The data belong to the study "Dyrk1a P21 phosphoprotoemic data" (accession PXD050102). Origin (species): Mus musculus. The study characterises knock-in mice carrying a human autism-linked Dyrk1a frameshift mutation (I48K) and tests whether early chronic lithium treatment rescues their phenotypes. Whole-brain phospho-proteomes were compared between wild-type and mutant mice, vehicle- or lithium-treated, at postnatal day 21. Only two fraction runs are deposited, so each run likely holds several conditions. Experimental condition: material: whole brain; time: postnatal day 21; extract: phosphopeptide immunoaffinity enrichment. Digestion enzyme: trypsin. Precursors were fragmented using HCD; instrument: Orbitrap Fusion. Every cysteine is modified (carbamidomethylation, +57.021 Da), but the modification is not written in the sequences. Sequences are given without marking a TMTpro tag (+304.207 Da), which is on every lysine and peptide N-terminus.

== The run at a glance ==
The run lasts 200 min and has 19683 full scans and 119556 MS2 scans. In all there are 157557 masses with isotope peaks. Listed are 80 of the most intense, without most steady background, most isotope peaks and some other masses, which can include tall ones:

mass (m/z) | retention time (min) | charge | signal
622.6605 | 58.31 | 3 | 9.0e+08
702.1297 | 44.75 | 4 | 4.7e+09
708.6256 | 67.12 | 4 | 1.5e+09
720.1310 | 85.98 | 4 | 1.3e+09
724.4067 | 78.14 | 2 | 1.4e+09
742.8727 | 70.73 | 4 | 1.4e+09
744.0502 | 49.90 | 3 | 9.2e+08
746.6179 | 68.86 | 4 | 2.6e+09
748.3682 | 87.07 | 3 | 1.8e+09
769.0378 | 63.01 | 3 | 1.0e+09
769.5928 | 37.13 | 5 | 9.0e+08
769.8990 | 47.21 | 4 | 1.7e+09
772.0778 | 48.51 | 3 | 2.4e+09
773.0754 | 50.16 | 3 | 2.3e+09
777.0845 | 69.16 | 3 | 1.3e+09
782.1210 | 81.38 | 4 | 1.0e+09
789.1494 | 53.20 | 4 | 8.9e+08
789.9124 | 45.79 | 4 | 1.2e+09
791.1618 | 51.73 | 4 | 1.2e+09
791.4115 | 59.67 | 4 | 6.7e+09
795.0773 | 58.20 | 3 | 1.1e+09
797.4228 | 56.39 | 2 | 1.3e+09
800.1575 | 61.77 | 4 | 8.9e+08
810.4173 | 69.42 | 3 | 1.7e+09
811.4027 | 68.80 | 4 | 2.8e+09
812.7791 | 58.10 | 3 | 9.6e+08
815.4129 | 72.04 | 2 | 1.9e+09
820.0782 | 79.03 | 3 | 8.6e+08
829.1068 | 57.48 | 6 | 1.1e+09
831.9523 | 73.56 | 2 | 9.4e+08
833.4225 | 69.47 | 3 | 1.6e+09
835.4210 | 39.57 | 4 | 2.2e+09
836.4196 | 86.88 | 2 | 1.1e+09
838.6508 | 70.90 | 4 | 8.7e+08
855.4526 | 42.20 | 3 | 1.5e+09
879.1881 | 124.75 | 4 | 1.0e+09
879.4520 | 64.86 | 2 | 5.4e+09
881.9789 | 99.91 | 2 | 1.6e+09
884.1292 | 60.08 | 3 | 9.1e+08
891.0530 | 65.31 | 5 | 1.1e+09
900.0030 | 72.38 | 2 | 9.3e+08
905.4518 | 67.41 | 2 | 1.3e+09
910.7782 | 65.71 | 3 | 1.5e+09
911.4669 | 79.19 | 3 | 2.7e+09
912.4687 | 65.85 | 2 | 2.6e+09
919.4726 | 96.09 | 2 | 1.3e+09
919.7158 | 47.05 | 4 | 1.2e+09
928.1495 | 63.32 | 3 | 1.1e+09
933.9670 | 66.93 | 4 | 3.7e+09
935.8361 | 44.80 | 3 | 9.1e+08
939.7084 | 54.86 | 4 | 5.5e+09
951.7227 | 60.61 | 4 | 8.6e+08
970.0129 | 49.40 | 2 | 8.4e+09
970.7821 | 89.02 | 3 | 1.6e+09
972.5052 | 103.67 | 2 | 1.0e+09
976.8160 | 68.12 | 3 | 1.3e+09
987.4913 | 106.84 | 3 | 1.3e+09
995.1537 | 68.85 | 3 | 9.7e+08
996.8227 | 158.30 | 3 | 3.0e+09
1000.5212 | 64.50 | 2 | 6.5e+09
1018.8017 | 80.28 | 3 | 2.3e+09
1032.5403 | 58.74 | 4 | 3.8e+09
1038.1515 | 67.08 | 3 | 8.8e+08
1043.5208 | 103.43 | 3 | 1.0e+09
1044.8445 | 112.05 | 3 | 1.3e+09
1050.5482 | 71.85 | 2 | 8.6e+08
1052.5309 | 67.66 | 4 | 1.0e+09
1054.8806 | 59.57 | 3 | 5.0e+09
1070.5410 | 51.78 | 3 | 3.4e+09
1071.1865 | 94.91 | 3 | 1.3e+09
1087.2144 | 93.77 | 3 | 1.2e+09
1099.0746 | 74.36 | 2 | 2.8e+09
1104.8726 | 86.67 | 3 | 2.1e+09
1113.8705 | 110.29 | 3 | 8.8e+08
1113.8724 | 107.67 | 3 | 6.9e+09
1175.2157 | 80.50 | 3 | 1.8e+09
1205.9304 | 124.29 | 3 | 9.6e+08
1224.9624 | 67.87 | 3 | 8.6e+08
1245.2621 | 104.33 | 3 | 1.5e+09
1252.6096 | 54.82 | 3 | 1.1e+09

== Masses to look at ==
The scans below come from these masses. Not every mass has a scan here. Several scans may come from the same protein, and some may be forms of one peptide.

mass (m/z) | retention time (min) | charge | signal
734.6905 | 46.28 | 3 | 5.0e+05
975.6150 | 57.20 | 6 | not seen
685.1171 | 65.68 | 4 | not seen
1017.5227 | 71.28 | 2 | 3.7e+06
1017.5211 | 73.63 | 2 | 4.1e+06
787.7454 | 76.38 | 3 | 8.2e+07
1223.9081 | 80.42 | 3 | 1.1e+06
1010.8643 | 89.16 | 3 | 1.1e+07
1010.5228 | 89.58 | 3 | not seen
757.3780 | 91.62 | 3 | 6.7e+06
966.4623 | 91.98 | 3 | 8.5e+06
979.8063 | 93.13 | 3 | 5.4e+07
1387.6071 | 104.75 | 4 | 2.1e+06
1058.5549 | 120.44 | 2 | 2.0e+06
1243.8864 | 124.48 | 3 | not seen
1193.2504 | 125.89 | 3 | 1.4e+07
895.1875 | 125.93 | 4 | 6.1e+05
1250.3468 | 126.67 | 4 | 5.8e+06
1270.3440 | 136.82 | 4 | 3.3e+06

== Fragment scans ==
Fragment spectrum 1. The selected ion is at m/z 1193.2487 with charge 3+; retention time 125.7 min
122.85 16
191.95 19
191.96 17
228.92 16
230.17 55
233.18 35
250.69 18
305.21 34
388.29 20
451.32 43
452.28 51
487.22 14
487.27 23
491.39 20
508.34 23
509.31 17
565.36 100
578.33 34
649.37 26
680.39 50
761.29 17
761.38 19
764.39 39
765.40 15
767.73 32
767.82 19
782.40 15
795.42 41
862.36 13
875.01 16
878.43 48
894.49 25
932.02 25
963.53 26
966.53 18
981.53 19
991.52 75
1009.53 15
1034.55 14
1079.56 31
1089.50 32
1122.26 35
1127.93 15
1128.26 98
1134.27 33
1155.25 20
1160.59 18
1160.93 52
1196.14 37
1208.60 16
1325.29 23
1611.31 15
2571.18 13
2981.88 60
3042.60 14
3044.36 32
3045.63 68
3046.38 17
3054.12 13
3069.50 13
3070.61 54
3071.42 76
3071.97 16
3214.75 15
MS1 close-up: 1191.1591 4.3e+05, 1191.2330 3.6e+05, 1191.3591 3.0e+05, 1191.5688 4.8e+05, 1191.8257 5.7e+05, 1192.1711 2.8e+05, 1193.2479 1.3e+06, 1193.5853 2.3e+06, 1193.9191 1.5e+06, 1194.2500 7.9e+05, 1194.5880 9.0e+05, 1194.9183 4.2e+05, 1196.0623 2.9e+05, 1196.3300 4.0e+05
Rank 1: FGS[+79.9663]ADNIPNLKDS[+79.9663]LEEGQVDDGGK
Estimated confidence: confident, 99%
Source protein: Transmembrane and coiled-coil domains protein 1 (Tmcc1, Q69ZZ6)
Fragment matches:
305.21	tag ion
451.32	y(1)
452.28	b(1)
508.34	y(2)
509.31	b(2)
565.36	y(3)
578.33	b(3)-H3PO4
649.37	b(4)-H3PO4
680.39	y(4)
764.39	b(5)-H3PO4
795.42	y(5)
862.36	b(5)
878.43	b(6)-H3PO4
894.49	y(6)
932.02	b(12)-H3PO4^2
991.52	b(7)-H3PO4
1079.56	y(8)
1089.50	b(7)
1160.59	precursor-H3PO4^3
1160.93	precursor-H3PO4^3 isotope
1196.14	y(17)-H3PO4^2
1208.60	y(9)

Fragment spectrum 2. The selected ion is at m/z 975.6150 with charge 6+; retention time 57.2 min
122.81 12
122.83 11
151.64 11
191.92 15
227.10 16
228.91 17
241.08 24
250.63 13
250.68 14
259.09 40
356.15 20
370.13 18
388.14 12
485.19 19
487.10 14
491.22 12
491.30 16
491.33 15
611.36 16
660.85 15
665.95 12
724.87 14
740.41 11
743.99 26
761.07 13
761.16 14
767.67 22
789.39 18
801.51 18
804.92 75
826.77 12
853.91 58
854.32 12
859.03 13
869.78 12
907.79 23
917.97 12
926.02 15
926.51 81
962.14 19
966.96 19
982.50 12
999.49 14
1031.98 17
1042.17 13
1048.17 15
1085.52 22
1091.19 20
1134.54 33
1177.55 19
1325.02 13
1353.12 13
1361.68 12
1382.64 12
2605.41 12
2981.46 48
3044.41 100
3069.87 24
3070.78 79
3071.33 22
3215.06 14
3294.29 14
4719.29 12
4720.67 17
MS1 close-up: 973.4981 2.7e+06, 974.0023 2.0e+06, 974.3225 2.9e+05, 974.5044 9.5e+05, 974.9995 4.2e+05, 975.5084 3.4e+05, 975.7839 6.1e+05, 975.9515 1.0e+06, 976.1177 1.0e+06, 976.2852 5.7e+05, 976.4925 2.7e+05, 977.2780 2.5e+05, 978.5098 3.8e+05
Rank 1: S[+79.9663]AAGSEKEEEPEEEEEEEEEYDEEEEEEDDDRPPKKPR
Estimated confidence: possible, 50%
Competing matches: SAAGS[+79.9663]EKEEEPEEEEEEEEEYDEEEEEEDDDRPPKKPR - possible, 40%
The site of the modification is ambiguous.
Source protein: Transcription elongation factor SPT5 (Supt5h, O55201)
Fragment matches for the leading candidate:
356.15	internal-EEP
370.13	internal-EEE-H2O
388.14	internal-EEE
485.19	internal-EEEP
611.36	y(10)^3
665.95	y(6)^2
724.87	b(8)^2
740.41	y(13)^3
743.99	y(7)^2
789.39	b(9)^2
801.51	y(8)^2
804.92	b(10)-H3PO4^2
853.91	b(10)^2
859.03	y(9)^2
907.79	y(17)^3
917.97	b(12)-H3PO4^2
962.14	y(18)^3
966.96	b(12)^2
982.50	b(13)-H3PO4^2
1048.17	y(20)^3
1091.19	y(21)^3

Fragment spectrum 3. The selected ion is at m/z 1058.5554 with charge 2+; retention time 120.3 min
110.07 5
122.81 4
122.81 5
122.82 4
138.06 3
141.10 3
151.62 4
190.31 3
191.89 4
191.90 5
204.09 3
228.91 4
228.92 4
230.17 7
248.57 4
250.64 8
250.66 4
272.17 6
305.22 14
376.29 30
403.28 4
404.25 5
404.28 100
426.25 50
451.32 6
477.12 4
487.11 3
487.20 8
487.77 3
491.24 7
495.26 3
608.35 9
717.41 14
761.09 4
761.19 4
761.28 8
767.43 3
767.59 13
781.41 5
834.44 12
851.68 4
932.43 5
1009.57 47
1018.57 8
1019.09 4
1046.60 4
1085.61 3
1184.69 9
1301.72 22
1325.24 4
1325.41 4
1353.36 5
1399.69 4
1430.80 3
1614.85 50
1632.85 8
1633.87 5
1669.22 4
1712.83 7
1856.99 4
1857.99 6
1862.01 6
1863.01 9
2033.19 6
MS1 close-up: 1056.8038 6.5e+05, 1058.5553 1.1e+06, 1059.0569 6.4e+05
Rank 1: VPSEPSALVPELS[+79.9663]PGPR
Estimated confidence: confident, 99%
Source protein: NAC-alpha domain-containing protein 1 (Nacad, Q5SWP3)
Fragment matches:
272.17	y(2)
305.22	tag ion
376.29	a(1)
404.28	b(1)
426.25	y(4)
495.26	y(5)-H3PO4
608.35	y(6)-H3PO4
717.41	b(4)
834.44	y(8)-H3PO4
932.43	y(8)
1009.57	precursor-H3PO4^2
1046.60	y(10)-H3PO4
1085.61	b(8)
1184.69	b(9)
1301.72	y(13)-H3PO4
1399.69	y(13)
1614.85	y(16)-H3PO4
1712.83	y(16)

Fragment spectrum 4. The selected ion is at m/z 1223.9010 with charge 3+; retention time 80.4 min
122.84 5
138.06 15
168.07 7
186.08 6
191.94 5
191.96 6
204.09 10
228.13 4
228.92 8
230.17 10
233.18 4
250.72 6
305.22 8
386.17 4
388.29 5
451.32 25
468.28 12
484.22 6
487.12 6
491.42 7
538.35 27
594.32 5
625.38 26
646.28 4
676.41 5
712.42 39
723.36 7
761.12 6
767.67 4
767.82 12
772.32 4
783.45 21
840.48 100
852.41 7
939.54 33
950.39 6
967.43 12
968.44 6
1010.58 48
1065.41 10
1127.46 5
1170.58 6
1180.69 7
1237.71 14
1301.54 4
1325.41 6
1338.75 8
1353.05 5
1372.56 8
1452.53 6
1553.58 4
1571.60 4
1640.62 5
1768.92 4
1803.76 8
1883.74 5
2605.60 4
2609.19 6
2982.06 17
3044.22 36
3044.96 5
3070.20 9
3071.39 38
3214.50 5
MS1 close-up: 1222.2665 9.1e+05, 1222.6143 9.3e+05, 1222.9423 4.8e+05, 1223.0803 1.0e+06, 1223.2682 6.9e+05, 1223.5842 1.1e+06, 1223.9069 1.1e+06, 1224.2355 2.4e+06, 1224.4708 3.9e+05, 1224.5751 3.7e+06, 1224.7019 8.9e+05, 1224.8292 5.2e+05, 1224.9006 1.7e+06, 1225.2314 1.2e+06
Rank 1: YGS[+79.9663]EEDCSSATSGSVGANSTTGGIAVGASSSK
Estimated confidence: confident, 99%
Source protein: Transmembrane and coiled-coil domains protein 1 (Tmcc1, Q69ZZ6)
Fragment matches:
228.13	internal-VGA
305.22	tag ion
451.32	y(1)
468.28	b(1)
538.35	y(2)
594.32	b(3)-H3PO4
625.38	y(3)
712.42	y(4)
723.36	b(4)-H3PO4
783.45	y(5)
840.48	y(6)
852.41	b(5)-H3PO4
939.54	y(7)
950.39	b(5)
967.43	b(6)-H3PO4
1010.58	y(8)
1065.41	b(6)
1127.46	b(7)-H3PO4
1180.69	y(10)
1237.71	y(11)
1301.54	b(9)-H3PO4
1338.75	y(12)
1372.56	b(10)-H3PO4
1452.53	b(10)-H2O
1553.58	b(11)-H2O
1571.60	b(11)
1640.62	b(12)-H2O
1803.76	b(15)-H3PO4
1883.74	b(15)-H2O

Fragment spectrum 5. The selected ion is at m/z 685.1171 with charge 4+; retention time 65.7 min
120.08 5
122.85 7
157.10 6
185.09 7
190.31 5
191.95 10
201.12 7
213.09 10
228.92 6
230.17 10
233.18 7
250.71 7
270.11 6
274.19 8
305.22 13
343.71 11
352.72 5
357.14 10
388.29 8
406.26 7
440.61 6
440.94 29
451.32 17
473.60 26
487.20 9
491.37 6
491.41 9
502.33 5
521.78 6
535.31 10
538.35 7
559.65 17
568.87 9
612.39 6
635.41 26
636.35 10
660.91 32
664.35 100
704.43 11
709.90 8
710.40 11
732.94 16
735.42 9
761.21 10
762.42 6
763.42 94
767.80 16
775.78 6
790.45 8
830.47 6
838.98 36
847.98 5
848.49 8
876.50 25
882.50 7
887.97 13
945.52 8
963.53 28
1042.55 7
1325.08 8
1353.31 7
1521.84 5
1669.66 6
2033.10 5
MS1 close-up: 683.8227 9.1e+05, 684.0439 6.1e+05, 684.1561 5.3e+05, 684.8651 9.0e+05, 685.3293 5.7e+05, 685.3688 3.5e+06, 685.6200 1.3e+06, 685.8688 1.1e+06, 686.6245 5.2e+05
Rank 1: TEEVLSPDGSPSKS[+79.9663]PSK
Estimated confidence: confident, 99%
Source protein: Gamma-adducin (Add3, Q9QYB5)
Fragment matches:
157.10	internal-SP-CO
185.09	internal-SP
201.12	internal-LS
213.09	internal-PD
270.11	internal-PDG
305.22	tag ion
352.72	y(4)-H3PO4^2
357.14	internal-SPDG
406.26	b(1)
451.32	y(1)
473.60	y(7)^3
535.31	b(2)
538.35	y(2)
568.87	y(5)-H3PO4^2
612.39	y(6)-H3PO4^2
635.41	y(3)
636.35	a(3)
660.91	y(7)-H3PO4^2
664.35	b(3)
704.43	y(4)-H3PO4
709.90	y(7)^2
710.40	y(7)^2 isotope
732.94	y(9)-H3PO4^2
735.42	a(4)
763.42	b(4)
790.45	y(10)-H3PO4^2
838.98	y(11)-H3PO4^2
876.50	b(5)
882.50	y(12)-H3PO4^2
887.97	y(11)^2
945.52	b(6)-H2O
963.53	b(6)

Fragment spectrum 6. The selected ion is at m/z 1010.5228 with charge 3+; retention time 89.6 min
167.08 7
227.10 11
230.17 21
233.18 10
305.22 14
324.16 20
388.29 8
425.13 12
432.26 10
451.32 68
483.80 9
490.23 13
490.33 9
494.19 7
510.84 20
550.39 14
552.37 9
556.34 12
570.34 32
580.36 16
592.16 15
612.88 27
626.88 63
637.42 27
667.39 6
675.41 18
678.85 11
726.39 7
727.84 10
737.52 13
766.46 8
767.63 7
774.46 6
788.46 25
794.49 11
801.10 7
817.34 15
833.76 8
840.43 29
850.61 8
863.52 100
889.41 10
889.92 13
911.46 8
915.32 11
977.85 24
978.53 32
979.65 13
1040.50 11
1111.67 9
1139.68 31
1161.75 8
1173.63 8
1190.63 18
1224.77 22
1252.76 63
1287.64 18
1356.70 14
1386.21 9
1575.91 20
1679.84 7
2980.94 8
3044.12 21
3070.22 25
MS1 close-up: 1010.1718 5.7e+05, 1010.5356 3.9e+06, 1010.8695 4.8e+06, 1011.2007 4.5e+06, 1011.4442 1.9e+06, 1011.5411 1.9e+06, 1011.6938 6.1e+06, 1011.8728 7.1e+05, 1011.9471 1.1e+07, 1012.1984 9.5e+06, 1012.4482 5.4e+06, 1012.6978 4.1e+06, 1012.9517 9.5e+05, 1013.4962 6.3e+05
Rank 1: KLECLPPEPS[+79.9663]PDDPESVK
Estimated confidence: confident, 99%
Source protein: FAS-associated factor 2 (Faf2, Q3TDN2)
Fragment matches:
227.10	internal-PE
305.22	tag ion
324.16	internal-PPE
432.26	y(5)^2
451.32	y(1)
490.33	b(3)^2
550.39	y(2)
570.34	b(4)^2
592.16	internal-PS[+79.9663]PDD
626.88	b(5)^2
637.42	y(3)
675.41	b(6)^2
678.85	y(10)-H3PO4^2
727.84	y(10)^2
737.52	b(1)
766.46	y(4)
788.46	b(8)^2
840.43	y(13)-H3PO4^2
850.61	b(2)
863.52	y(5)
889.41	y(13)^2
889.92	y(13)^2 isotope
979.65	b(3)
1139.68	b(4)
1190.63	y(8)
1224.77	a(5)
1252.76	b(5)
1356.70	y(10)-H3PO4
1575.91	b(8)
1679.84	y(13)-H3PO4

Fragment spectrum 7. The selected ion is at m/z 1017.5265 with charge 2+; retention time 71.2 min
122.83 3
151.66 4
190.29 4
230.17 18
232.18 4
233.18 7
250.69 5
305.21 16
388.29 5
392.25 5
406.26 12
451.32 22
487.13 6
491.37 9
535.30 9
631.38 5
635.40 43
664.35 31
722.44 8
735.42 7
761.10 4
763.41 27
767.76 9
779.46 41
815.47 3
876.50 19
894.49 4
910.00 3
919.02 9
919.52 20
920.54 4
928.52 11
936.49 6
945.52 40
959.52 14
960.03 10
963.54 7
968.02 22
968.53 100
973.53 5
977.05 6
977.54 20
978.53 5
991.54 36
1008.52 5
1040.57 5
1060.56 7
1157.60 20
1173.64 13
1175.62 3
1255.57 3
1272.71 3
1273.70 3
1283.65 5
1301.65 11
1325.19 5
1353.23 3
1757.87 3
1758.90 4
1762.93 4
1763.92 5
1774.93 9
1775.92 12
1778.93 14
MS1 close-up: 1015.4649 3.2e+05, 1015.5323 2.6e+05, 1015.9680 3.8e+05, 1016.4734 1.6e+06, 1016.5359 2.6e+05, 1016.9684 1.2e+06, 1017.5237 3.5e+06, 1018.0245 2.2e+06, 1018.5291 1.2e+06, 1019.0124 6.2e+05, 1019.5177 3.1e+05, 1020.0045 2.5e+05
Relative to scan 5, this peptide measures about 703.40 Da lighter. Shared peaks include scan 5's b(1), b(2), b(3), b(4), b(5), y(1) and y(3).
Rank 1: TEEVLS[+79.9663]PDGSPSK
Estimated confidence: confident, 99%
Source protein: Gamma-adducin (Add3, Q9QYB5)
Fragment matches:
305.21	tag ion
406.26	b(1)
451.32	y(1)
535.30	b(2)
635.40	y(3)
664.35	b(3)
722.44	y(4)
735.42	a(4)
763.41	b(4)
779.46	y(5)
876.50	b(5)
894.49	y(6)
945.52	b(6)-H3PO4
968.53	precursor-H3PO4^2
973.53	y(7)-H2O
991.54	y(7)
1008.52	precursor-H2O^2
1060.56	y(8)-H3PO4
1157.60	b(8)-H3PO4
1173.64	y(9)-H3PO4
1255.57	b(8)
1272.71	y(10)-H3PO4
1301.65	b(10)-H3PO4

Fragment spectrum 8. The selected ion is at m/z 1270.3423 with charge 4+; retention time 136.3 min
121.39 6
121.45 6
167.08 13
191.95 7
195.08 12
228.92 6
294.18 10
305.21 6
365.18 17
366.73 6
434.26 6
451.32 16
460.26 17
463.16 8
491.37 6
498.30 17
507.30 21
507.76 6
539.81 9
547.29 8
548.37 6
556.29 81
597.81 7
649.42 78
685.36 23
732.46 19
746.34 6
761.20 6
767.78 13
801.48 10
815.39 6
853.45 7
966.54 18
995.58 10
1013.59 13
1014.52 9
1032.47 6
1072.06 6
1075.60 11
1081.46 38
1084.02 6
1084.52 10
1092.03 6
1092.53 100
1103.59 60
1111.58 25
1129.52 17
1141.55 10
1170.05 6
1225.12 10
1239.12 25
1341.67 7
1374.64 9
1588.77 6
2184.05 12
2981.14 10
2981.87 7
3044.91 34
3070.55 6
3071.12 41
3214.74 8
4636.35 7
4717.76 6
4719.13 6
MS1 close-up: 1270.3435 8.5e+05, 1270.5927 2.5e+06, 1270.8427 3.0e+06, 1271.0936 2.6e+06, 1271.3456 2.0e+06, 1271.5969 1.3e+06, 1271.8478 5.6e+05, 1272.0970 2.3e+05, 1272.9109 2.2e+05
Rank 1: EGGHPALHPPPELCSQGDPPVPS[+79.9663]PPPDLESYFT[+79.9663]PPST[+79.9663]PTK
Estimated confidence: likely, 65%
Competing matches: EGGHPALHPPPELCSQGDPPVPSPPPDLES[+79.9663]YFT[+79.9663]PPST[+79.9663]PTK - unlikely, 15%
The site of the modification is ambiguous.
Source protein: NAC-alpha domain-containing protein 1 (Nacad, Q5SWP3), if the peptide is right
Fragment matches for the leading candidate:
294.18	internal-PPV
305.21	tag ion
366.73	y(4)-H3PO4^2
434.26	b(1)
451.32	y(1)
463.16	internal-T[+79.9663]PPS
507.30	y(7)-H3PO4^2
507.76	y(6)^2
547.29	y(7)-H2O^2
556.29	y(7)^2
597.81	y(8)-H3PO4^2
649.42	y(3)
685.36	b(4)
732.46	y(4)-H3PO4
853.45	b(6)
966.54	b(7)
1013.59	y(7)-H3PO4
1014.52	y(6)
1075.60	a(8)
1084.02	b(18)-NH3^2
1092.53	b(18)^2
1103.59	b(8)
1111.58	y(7)
1239.12	b(21)^2
1341.67	y(9)-H3PO4
2184.05	b(18)

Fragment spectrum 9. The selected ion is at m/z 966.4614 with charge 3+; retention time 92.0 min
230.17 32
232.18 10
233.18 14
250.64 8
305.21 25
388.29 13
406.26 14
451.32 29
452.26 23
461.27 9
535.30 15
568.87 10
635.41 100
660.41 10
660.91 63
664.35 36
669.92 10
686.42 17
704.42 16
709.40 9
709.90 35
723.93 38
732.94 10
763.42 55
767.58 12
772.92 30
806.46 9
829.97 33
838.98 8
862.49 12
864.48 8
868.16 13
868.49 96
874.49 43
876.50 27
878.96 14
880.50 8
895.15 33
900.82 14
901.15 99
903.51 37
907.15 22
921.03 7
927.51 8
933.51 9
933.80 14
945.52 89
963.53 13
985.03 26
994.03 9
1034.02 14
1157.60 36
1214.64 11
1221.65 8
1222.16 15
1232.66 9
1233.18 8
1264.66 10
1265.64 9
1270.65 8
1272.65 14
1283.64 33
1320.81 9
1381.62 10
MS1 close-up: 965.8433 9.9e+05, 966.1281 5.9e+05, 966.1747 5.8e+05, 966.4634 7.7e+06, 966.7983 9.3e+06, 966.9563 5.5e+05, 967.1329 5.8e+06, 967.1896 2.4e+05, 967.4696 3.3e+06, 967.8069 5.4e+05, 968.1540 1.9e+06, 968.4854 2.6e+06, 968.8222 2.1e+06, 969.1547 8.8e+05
Against scan 5, the neutral mass is about 159.92 Da heavier. The peaks in common include that scan's b(1), b(2), b(3), b(4), b(5), y(1), y(3) and y(7)^2.
Rank 1: TEEVLS[+79.9663]PDGS[+79.9663]PSKS[+79.9663]PSK
Estimated confidence: confident, 98%
Source protein: Gamma-adducin (Add3, Q9QYB5)
Fragment matches:
305.21	tag ion
406.26	b(1)
451.32	y(1)
535.30	b(2)
568.87	y(5)-H3PO4^2
635.41	y(3)
660.91	y(7)-H3PO4^2
664.35	b(3)
704.42	y(4)-H3PO4
709.90	y(7)^2
763.42	b(4)
772.92	y(9)-H3PO4^2
876.50	b(5)
878.96	y(11)-H3PO4^2
933.80	precursor-H3PO4^3
945.52	b(6)-H3PO4
1157.60	b(8)-H3PO4
1320.81	y(7)-H3PO4
1381.62	b(10)-H3PO4

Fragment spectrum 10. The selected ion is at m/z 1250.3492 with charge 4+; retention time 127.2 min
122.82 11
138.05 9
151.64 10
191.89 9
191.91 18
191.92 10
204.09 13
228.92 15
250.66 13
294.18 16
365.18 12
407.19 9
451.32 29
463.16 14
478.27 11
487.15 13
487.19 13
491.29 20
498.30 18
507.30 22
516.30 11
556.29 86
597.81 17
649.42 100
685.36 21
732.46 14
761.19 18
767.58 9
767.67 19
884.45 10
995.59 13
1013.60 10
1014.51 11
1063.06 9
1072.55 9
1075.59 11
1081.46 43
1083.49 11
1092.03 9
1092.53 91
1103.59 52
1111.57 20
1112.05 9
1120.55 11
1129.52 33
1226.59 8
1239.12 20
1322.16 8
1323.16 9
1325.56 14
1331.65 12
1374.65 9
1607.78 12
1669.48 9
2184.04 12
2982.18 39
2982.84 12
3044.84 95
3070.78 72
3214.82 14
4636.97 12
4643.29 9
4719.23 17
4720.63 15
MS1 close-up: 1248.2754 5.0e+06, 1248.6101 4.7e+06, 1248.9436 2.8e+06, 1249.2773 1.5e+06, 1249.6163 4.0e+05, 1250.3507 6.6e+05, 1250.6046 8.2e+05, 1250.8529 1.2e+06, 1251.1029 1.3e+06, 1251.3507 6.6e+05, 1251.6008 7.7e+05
Rank 1: EGGHPALHPPPELCSQGDPPVPS[+79.9663]PPPDLESYFTPPST[+79.9663]PTK
Estimated confidence: possible, 40%
Competing matches: EGGHPALHPPPELCSQGDPPVPSPPPDLESYFT[+79.9663]PPST[+79.9663]PTK - unlikely, 35%; EGGHPALHPPPELCSQGDPPVPSPPPDLES[+79.9663]YFTPPST[+79.9663]PTK - unlikely, 5%
The site of the modification is ambiguous.
Source protein: NAC-alpha domain-containing protein 1 (Nacad, Q5SWP3)
Fragment matches for the leading candidate:
294.18	internal-PPV
407.19	internal-PPPD
451.32	y(1)
463.16	internal-PPST[+79.9663]
507.30	y(7)-H3PO4^2
556.29	y(7)^2
597.81	y(8)-H2O^2
649.42	y(3)
685.36	b(4)
732.46	y(4)-H3PO4
1013.60	y(7)-H3PO4
1014.51	y(6)
1075.59	a(8)
1092.53	b(18)^2
1103.59	b(8)
1111.57	y(7)
1120.55	y(17)-H2O^2
1239.12	b(21)^2
1322.16	b(23)-H3PO4^2
2184.04	b(18)

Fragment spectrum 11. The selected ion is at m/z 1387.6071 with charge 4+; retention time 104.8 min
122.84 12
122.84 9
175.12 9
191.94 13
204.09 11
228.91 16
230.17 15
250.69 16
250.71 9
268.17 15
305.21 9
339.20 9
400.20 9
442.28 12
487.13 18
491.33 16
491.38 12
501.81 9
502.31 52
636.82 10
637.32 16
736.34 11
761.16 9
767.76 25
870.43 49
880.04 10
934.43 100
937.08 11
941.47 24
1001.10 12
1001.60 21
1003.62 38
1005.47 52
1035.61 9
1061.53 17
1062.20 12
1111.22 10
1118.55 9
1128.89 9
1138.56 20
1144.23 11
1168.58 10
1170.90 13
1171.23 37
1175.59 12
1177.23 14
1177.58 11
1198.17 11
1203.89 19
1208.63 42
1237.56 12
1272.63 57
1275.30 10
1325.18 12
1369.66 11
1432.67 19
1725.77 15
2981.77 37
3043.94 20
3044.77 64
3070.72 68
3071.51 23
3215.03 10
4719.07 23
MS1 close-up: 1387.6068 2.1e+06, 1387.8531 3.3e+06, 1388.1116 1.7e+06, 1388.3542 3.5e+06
Rank 1: HKEPPKELES[+79.9663]AS[+79.9663]S[+79.9663]DEENEDGDFTVYECPGLAPTGEM[+15.9949]EVR
Estimated confidence: unlikely, 20%
Competing matches: HKEPPKELES[+79.9663]ASS[+79.9663]DEENEDGDFT[+79.9663]VYECPGLAPTGEM[+15.9949]EVR - unlikely, 15%; HKEPPKELES[+79.9663]AS[+79.9663]SDEENEDGDFT[+79.9663]VYECPGLAPTGEM[+15.9949]EVR - unlikely, 15%; HKEPPKELES[+79.9663]ASS[+79.9663]DEENEDGDFTVY[+79.9663]ECPGLAPTGEM[+15.9949]EVR - unlikely, 10%
The site of the modification is ambiguous.
Source protein: Neural proliferation differentiation and control protein 1 (Npdc1, Q64322), if the peptide is right
Fragment matches for the leading candidate:
175.12	y(1)
268.17	internal-PGL
305.21	tag ion
339.20	internal-PGLA
442.28	b(1)
502.31	b(3)^2
636.82	y(12)^2
736.34	y(6)
870.43	y(8)-CH4SO
880.04	b(7)^2
934.43	y(8)
941.47	y(9)-CH4SO
1001.10	b(9)^2
1001.60	b(9)^2 isotope
1003.62	b(3)
1005.47	y(9)
1035.61	b(10)-H3PO4^2
1118.55	y(10)
1175.59	y(11)
1208.63	y(12)-CH4SO
1272.63	y(12)
1432.67	y(13)

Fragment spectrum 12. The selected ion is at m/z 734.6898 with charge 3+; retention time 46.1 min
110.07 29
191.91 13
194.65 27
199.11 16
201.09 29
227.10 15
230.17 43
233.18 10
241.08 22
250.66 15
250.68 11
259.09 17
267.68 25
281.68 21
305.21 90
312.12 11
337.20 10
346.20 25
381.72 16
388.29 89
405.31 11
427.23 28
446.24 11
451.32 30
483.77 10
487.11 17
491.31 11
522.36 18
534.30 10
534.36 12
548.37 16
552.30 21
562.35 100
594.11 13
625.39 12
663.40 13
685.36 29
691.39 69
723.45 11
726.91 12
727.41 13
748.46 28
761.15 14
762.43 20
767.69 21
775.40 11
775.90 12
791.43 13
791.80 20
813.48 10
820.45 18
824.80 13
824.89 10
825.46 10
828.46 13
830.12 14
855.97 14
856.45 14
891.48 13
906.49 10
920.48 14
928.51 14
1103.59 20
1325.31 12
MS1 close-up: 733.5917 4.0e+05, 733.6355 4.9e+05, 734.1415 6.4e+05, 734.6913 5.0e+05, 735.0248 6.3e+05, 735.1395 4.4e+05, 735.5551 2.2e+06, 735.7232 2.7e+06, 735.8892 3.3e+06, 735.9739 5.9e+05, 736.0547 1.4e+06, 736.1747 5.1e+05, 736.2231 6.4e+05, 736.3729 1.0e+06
Rank 1: EGGHPALHPPPELCSQGD
Estimated confidence: unlikely, 35%
Source protein: NAC-alpha domain-containing protein 1 (Nacad, Q5SWP3), if the peptide is right
Fragment matches:
110.07	imm H
305.21	tag ion
427.23	b(6)^2
483.77	b(7)^2
552.30	b(8)^2
685.36	b(4)
1103.59	b(8)

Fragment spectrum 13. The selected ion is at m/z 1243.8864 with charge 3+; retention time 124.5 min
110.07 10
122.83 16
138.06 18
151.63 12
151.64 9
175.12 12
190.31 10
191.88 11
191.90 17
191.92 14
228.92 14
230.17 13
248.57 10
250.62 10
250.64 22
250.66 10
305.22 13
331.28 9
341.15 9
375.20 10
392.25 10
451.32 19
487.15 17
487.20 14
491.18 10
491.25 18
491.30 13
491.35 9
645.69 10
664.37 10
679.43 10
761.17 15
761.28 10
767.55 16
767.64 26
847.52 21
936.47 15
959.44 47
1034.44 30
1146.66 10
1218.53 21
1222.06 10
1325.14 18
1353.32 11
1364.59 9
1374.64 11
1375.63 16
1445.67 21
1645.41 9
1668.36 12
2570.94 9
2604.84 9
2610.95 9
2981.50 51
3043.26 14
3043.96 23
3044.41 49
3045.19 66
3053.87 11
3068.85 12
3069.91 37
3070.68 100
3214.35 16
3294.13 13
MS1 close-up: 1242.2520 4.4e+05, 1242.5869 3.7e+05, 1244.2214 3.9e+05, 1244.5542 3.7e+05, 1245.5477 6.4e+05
Rank 1: SS[+79.9663]STTDAPTSSSVM[+15.9949]EIACAAGVCVPGEEATAER selected as M+1
Estimated confidence: unlikely, 25%
Competing matches: SSSTT[+79.9663]DAPTSSSVM[+15.9949]EIACAAGVCVPGEEATAER selected as M+1 - unlikely, 25%; SSS[+79.9663]TTDAPTSSSVM[+15.9949]EIACAAGVCVPGEEATAER selected as M+1 - unlikely, 25%; SSST[+79.9663]TDAPTSSSVM[+15.9949]EIACAAGVCVPGEEATAER selected as M+1 - unlikely, 15%
The site of the modification is ambiguous.
Source protein: Transmembrane and coiled-coil domains protein 1 (Tmcc1, Q69ZZ6)
Fragment matches for the leading candidate:
175.12	y(1)
305.22	tag ion
375.20	y(3)
392.25	b(1)
936.47	b(7)-H3PO4
959.44	y(9)
1034.44	b(7)
1218.53	y(11)
1374.64	y(13)
1375.63	y(13) isotope
1445.67	y(14)

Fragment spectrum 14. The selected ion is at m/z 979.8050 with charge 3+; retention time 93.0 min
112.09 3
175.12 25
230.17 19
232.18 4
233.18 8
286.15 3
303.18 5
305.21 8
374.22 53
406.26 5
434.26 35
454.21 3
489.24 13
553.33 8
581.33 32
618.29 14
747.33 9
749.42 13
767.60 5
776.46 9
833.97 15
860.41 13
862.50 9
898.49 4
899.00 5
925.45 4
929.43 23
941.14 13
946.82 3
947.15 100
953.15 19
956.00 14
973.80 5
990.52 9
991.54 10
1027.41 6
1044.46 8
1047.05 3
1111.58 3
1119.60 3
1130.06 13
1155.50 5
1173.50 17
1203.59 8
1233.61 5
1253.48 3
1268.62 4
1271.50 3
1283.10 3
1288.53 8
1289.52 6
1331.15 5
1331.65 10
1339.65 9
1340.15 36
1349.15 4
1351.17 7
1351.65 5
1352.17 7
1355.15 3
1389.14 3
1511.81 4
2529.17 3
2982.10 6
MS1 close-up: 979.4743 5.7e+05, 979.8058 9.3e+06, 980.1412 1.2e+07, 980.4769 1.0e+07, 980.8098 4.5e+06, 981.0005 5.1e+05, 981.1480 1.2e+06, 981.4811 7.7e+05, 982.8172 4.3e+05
Rank 1: EFPALEQKDEDS[+79.9663]LEEDAQR
Estimated confidence: confident, 99%
Source protein: NAC-alpha domain-containing protein 1 (Nacad, Q5SWP3)
Fragment matches:
112.09	imm R-NH3
175.12	y(1)
286.15	y(2)-NH3
303.18	y(2)
305.21	tag ion
374.22	y(3)
406.26	a(1)
434.26	b(1)
489.24	y(4)
553.33	a(2)
581.33	b(2)
618.29	y(5)
747.33	y(6)
749.42	b(4)
776.46	b(8)^2
833.97	b(9)^2
860.41	y(7)
862.50	b(5)
898.49	b(10)^2
899.00	b(10)^2 isotope
929.43	y(8)-H3PO4
947.15	precursor-H3PO4^3
956.00	b(11)^2
973.80	precursor-H2O^3
990.52	b(12)-H3PO4^2
991.54	b(6)
1027.41	y(8)
1044.46	y(9)-H3PO4
1047.05	b(13)-H3PO4^2
1111.58	b(14)-H3PO4^2
1119.60	b(7)
1130.06	y(17)-H3PO4^2
1173.50	y(10)-H3PO4
1203.59	y(18)-H3PO4^2
1233.61	b(16)-H3PO4^2
1253.48	y(10)-H2O
1288.53	y(11)-H3PO4

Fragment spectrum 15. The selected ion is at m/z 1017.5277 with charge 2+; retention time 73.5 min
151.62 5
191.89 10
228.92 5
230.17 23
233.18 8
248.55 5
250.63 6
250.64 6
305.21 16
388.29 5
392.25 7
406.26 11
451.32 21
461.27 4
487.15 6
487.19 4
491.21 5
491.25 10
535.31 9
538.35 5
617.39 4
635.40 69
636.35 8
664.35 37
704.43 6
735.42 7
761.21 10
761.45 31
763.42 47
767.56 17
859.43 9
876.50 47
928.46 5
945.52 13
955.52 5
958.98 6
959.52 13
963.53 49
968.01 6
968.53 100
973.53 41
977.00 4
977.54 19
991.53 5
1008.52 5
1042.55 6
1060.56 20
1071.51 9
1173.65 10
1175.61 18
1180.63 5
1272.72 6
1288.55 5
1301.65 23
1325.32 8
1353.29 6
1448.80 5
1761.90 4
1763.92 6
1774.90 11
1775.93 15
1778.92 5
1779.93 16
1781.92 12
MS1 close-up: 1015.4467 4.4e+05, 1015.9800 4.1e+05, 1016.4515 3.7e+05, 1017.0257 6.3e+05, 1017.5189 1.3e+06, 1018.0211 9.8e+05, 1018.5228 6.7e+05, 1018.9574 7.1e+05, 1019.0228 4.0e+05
Same precursor as scan 7, but 2 min later. A modification may sit on another residue here, which would move the fragments between the two sites. The peaks in common include scan 7's b(1), b(2), b(3), b(4), b(5), y(1) and y(3).
Rank 1: TEEVLSPDGS[+79.9663]PSK
Estimated confidence: probable, 90%
Source protein: Gamma-adducin (Add3, Q9QYB5)
Fragment matches:
305.21	tag ion
406.26	b(1)
451.32	y(1)
535.31	b(2)
538.35	y(2)
617.39	y(3)-H2O
635.40	y(3)
636.35	a(3)
664.35	b(3)
704.43	y(4)-H3PO4
735.42	a(4)
761.45	y(5)-H3PO4
763.42	b(4)
859.43	y(5)
876.50	b(5)
945.52	b(6)-H2O
963.53	b(6)
968.53	precursor-H3PO4^2
973.53	y(7)-H3PO4
1060.56	y(8)-H3PO4
1071.51	y(7)
1173.65	y(9)-H3PO4
1175.61	b(8)
1272.72	y(10)-H3PO4
1301.65	b(10)-H3PO4

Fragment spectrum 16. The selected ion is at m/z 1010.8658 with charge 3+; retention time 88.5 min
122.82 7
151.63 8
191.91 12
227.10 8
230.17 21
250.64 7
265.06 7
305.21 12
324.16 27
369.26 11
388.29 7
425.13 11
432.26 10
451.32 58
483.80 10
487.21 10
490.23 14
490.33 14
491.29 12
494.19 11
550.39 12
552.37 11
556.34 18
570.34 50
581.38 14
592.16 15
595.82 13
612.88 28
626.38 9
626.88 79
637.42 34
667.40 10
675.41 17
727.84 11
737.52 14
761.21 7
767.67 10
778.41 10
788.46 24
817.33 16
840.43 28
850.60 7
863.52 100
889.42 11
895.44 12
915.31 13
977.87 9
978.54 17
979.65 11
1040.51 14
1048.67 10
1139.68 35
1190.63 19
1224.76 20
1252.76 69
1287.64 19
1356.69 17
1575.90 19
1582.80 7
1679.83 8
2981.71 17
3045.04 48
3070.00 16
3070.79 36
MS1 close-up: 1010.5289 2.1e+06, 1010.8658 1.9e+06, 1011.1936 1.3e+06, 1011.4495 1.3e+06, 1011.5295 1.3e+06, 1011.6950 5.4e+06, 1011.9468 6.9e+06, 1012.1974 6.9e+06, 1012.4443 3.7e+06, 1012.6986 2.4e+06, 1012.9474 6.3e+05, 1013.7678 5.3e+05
Rank 1: KLECLPPEPS[+79.9663]PDDPESVK selected as M+1
Estimated confidence: confident, 99%
Source protein: FAS-associated factor 2 (Faf2, Q3TDN2)
Fragment matches:
227.10	internal-PE
265.06	internal-PS[+79.9663]
305.21	tag ion
324.16	internal-PPE
369.26	b(1)^2
432.26	y(5)^2
451.32	y(1)
490.33	b(3)^2
550.39	y(2)
570.34	b(4)^2
592.16	internal-PS[+79.9663]PDD
595.82	y(8)^2
626.88	b(5)^2
637.42	y(3)
675.41	b(6)^2
727.84	y(10)^2
737.52	b(1)
788.46	b(8)^2
840.43	y(13)-H3PO4^2
850.60	b(2)
863.52	y(5)
889.42	y(13)^2
977.87	precursor-H3PO4^3
978.54	y(6)
979.65	b(3)
1139.68	b(4)
1190.63	y(8)
1224.76	a(5)
1252.76	b(5)
1356.69	y(10)-H3PO4
1575.90	b(8)
1582.80	y(12)-H3PO4

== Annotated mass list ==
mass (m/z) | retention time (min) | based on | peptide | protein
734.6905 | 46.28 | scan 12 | EGGHPALHPPPELCSQGD (only a guess) | Nacad, if the peptide is right
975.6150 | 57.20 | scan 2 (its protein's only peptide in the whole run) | S[+79.9663]AAGSEKEEEPEEEEEEEEEYDEEEEEEDDDRPPKKPR (site uncertain) | Supt5h (rests on one peptide)
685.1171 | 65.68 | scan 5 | TEEVLSPDGSPSKS[+79.9663]PSK | Add3
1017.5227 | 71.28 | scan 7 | TEEVLS[+79.9663]PDGSPSK | Add3
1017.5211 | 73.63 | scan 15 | TEEVLSPDGS[+79.9663]PSK | Add3
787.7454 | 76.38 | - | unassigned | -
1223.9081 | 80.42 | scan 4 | YGS[+79.9663]EEDCSSATSGSVGANSTTGGIAVGASSSK | Tmcc1
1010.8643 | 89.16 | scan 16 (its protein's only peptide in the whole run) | KLECLPPEPS[+79.9663]PDDPESVK selected as M+1 | Faf2 (rests on one peptide)
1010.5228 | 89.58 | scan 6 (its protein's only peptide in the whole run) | KLECLPPEPS[+79.9663]PDDPESVK | Faf2 (rests on one peptide)
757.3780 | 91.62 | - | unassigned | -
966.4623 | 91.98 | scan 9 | TEEVLS[+79.9663]PDGS[+79.9663]PSKS[+79.9663]PSK | Add3
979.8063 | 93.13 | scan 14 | EFPALEQKDEDS[+79.9663]LEEDAQR | Nacad
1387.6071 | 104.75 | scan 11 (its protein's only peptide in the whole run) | HKEPPKELES[+79.9663]AS[+79.9663]S[+79.9663]DEENEDGDFTVYECPGLAPTGEM[+15.9949]EVR (only a guess) | Npdc1, if the peptide is right (rests on one peptide)
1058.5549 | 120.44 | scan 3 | VPSEPSALVPELS[+79.9663]PGPR | Nacad
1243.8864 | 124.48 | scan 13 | SS[+79.9663]STTDAPTSSSVM[+15.9949]EIACAAGVCVPGEEATAER selected as M+1 (site uncertain) | Tmcc1
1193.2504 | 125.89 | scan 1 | FGS[+79.9663]ADNIPNLKDS[+79.9663]LEEGQVDDGGK | Tmcc1
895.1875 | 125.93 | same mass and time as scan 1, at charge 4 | FGS[+79.9663]ADNIPNLKDS[+79.9663]LEEGQVDDGGK | Tmcc1
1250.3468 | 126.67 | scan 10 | EGGHPALHPPPELCSQGDPPVPS[+79.9663]PPPDLESYFTPPST[+79.9663]PTK (site uncertain) | Nacad
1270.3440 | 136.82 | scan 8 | EGGHPALHPPPELCSQGDPPVPS[+79.9663]PPPDLESYFT[+79.9663]PPST[+79.9663]PTK (uncertain) | Nacad, if the peptide is right

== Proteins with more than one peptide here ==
- Scans 1, 4 and 13: 3 peptides of Transmembrane and coiled-coil domains protein 1 (Tmcc1, Q69ZZ6). These scans cover residues 156-188, 376-399 and 413-444 of its 649 residues.
- Scans 3, 10 and 14: 3 peptides of NAC-alpha domain-containing protein 1 (Nacad, Q5SWP3). These scans cover residues 210-249, 1257-1275 and 1429-1445 of its 1504 residues. Scans 8 and 12 may belong here too.
- Scans 5, 7, 9 and 15: 2 peptides of Gamma-adducin (Add3, Q9QYB5). These scans cover residues 668-684 of its 706 residues.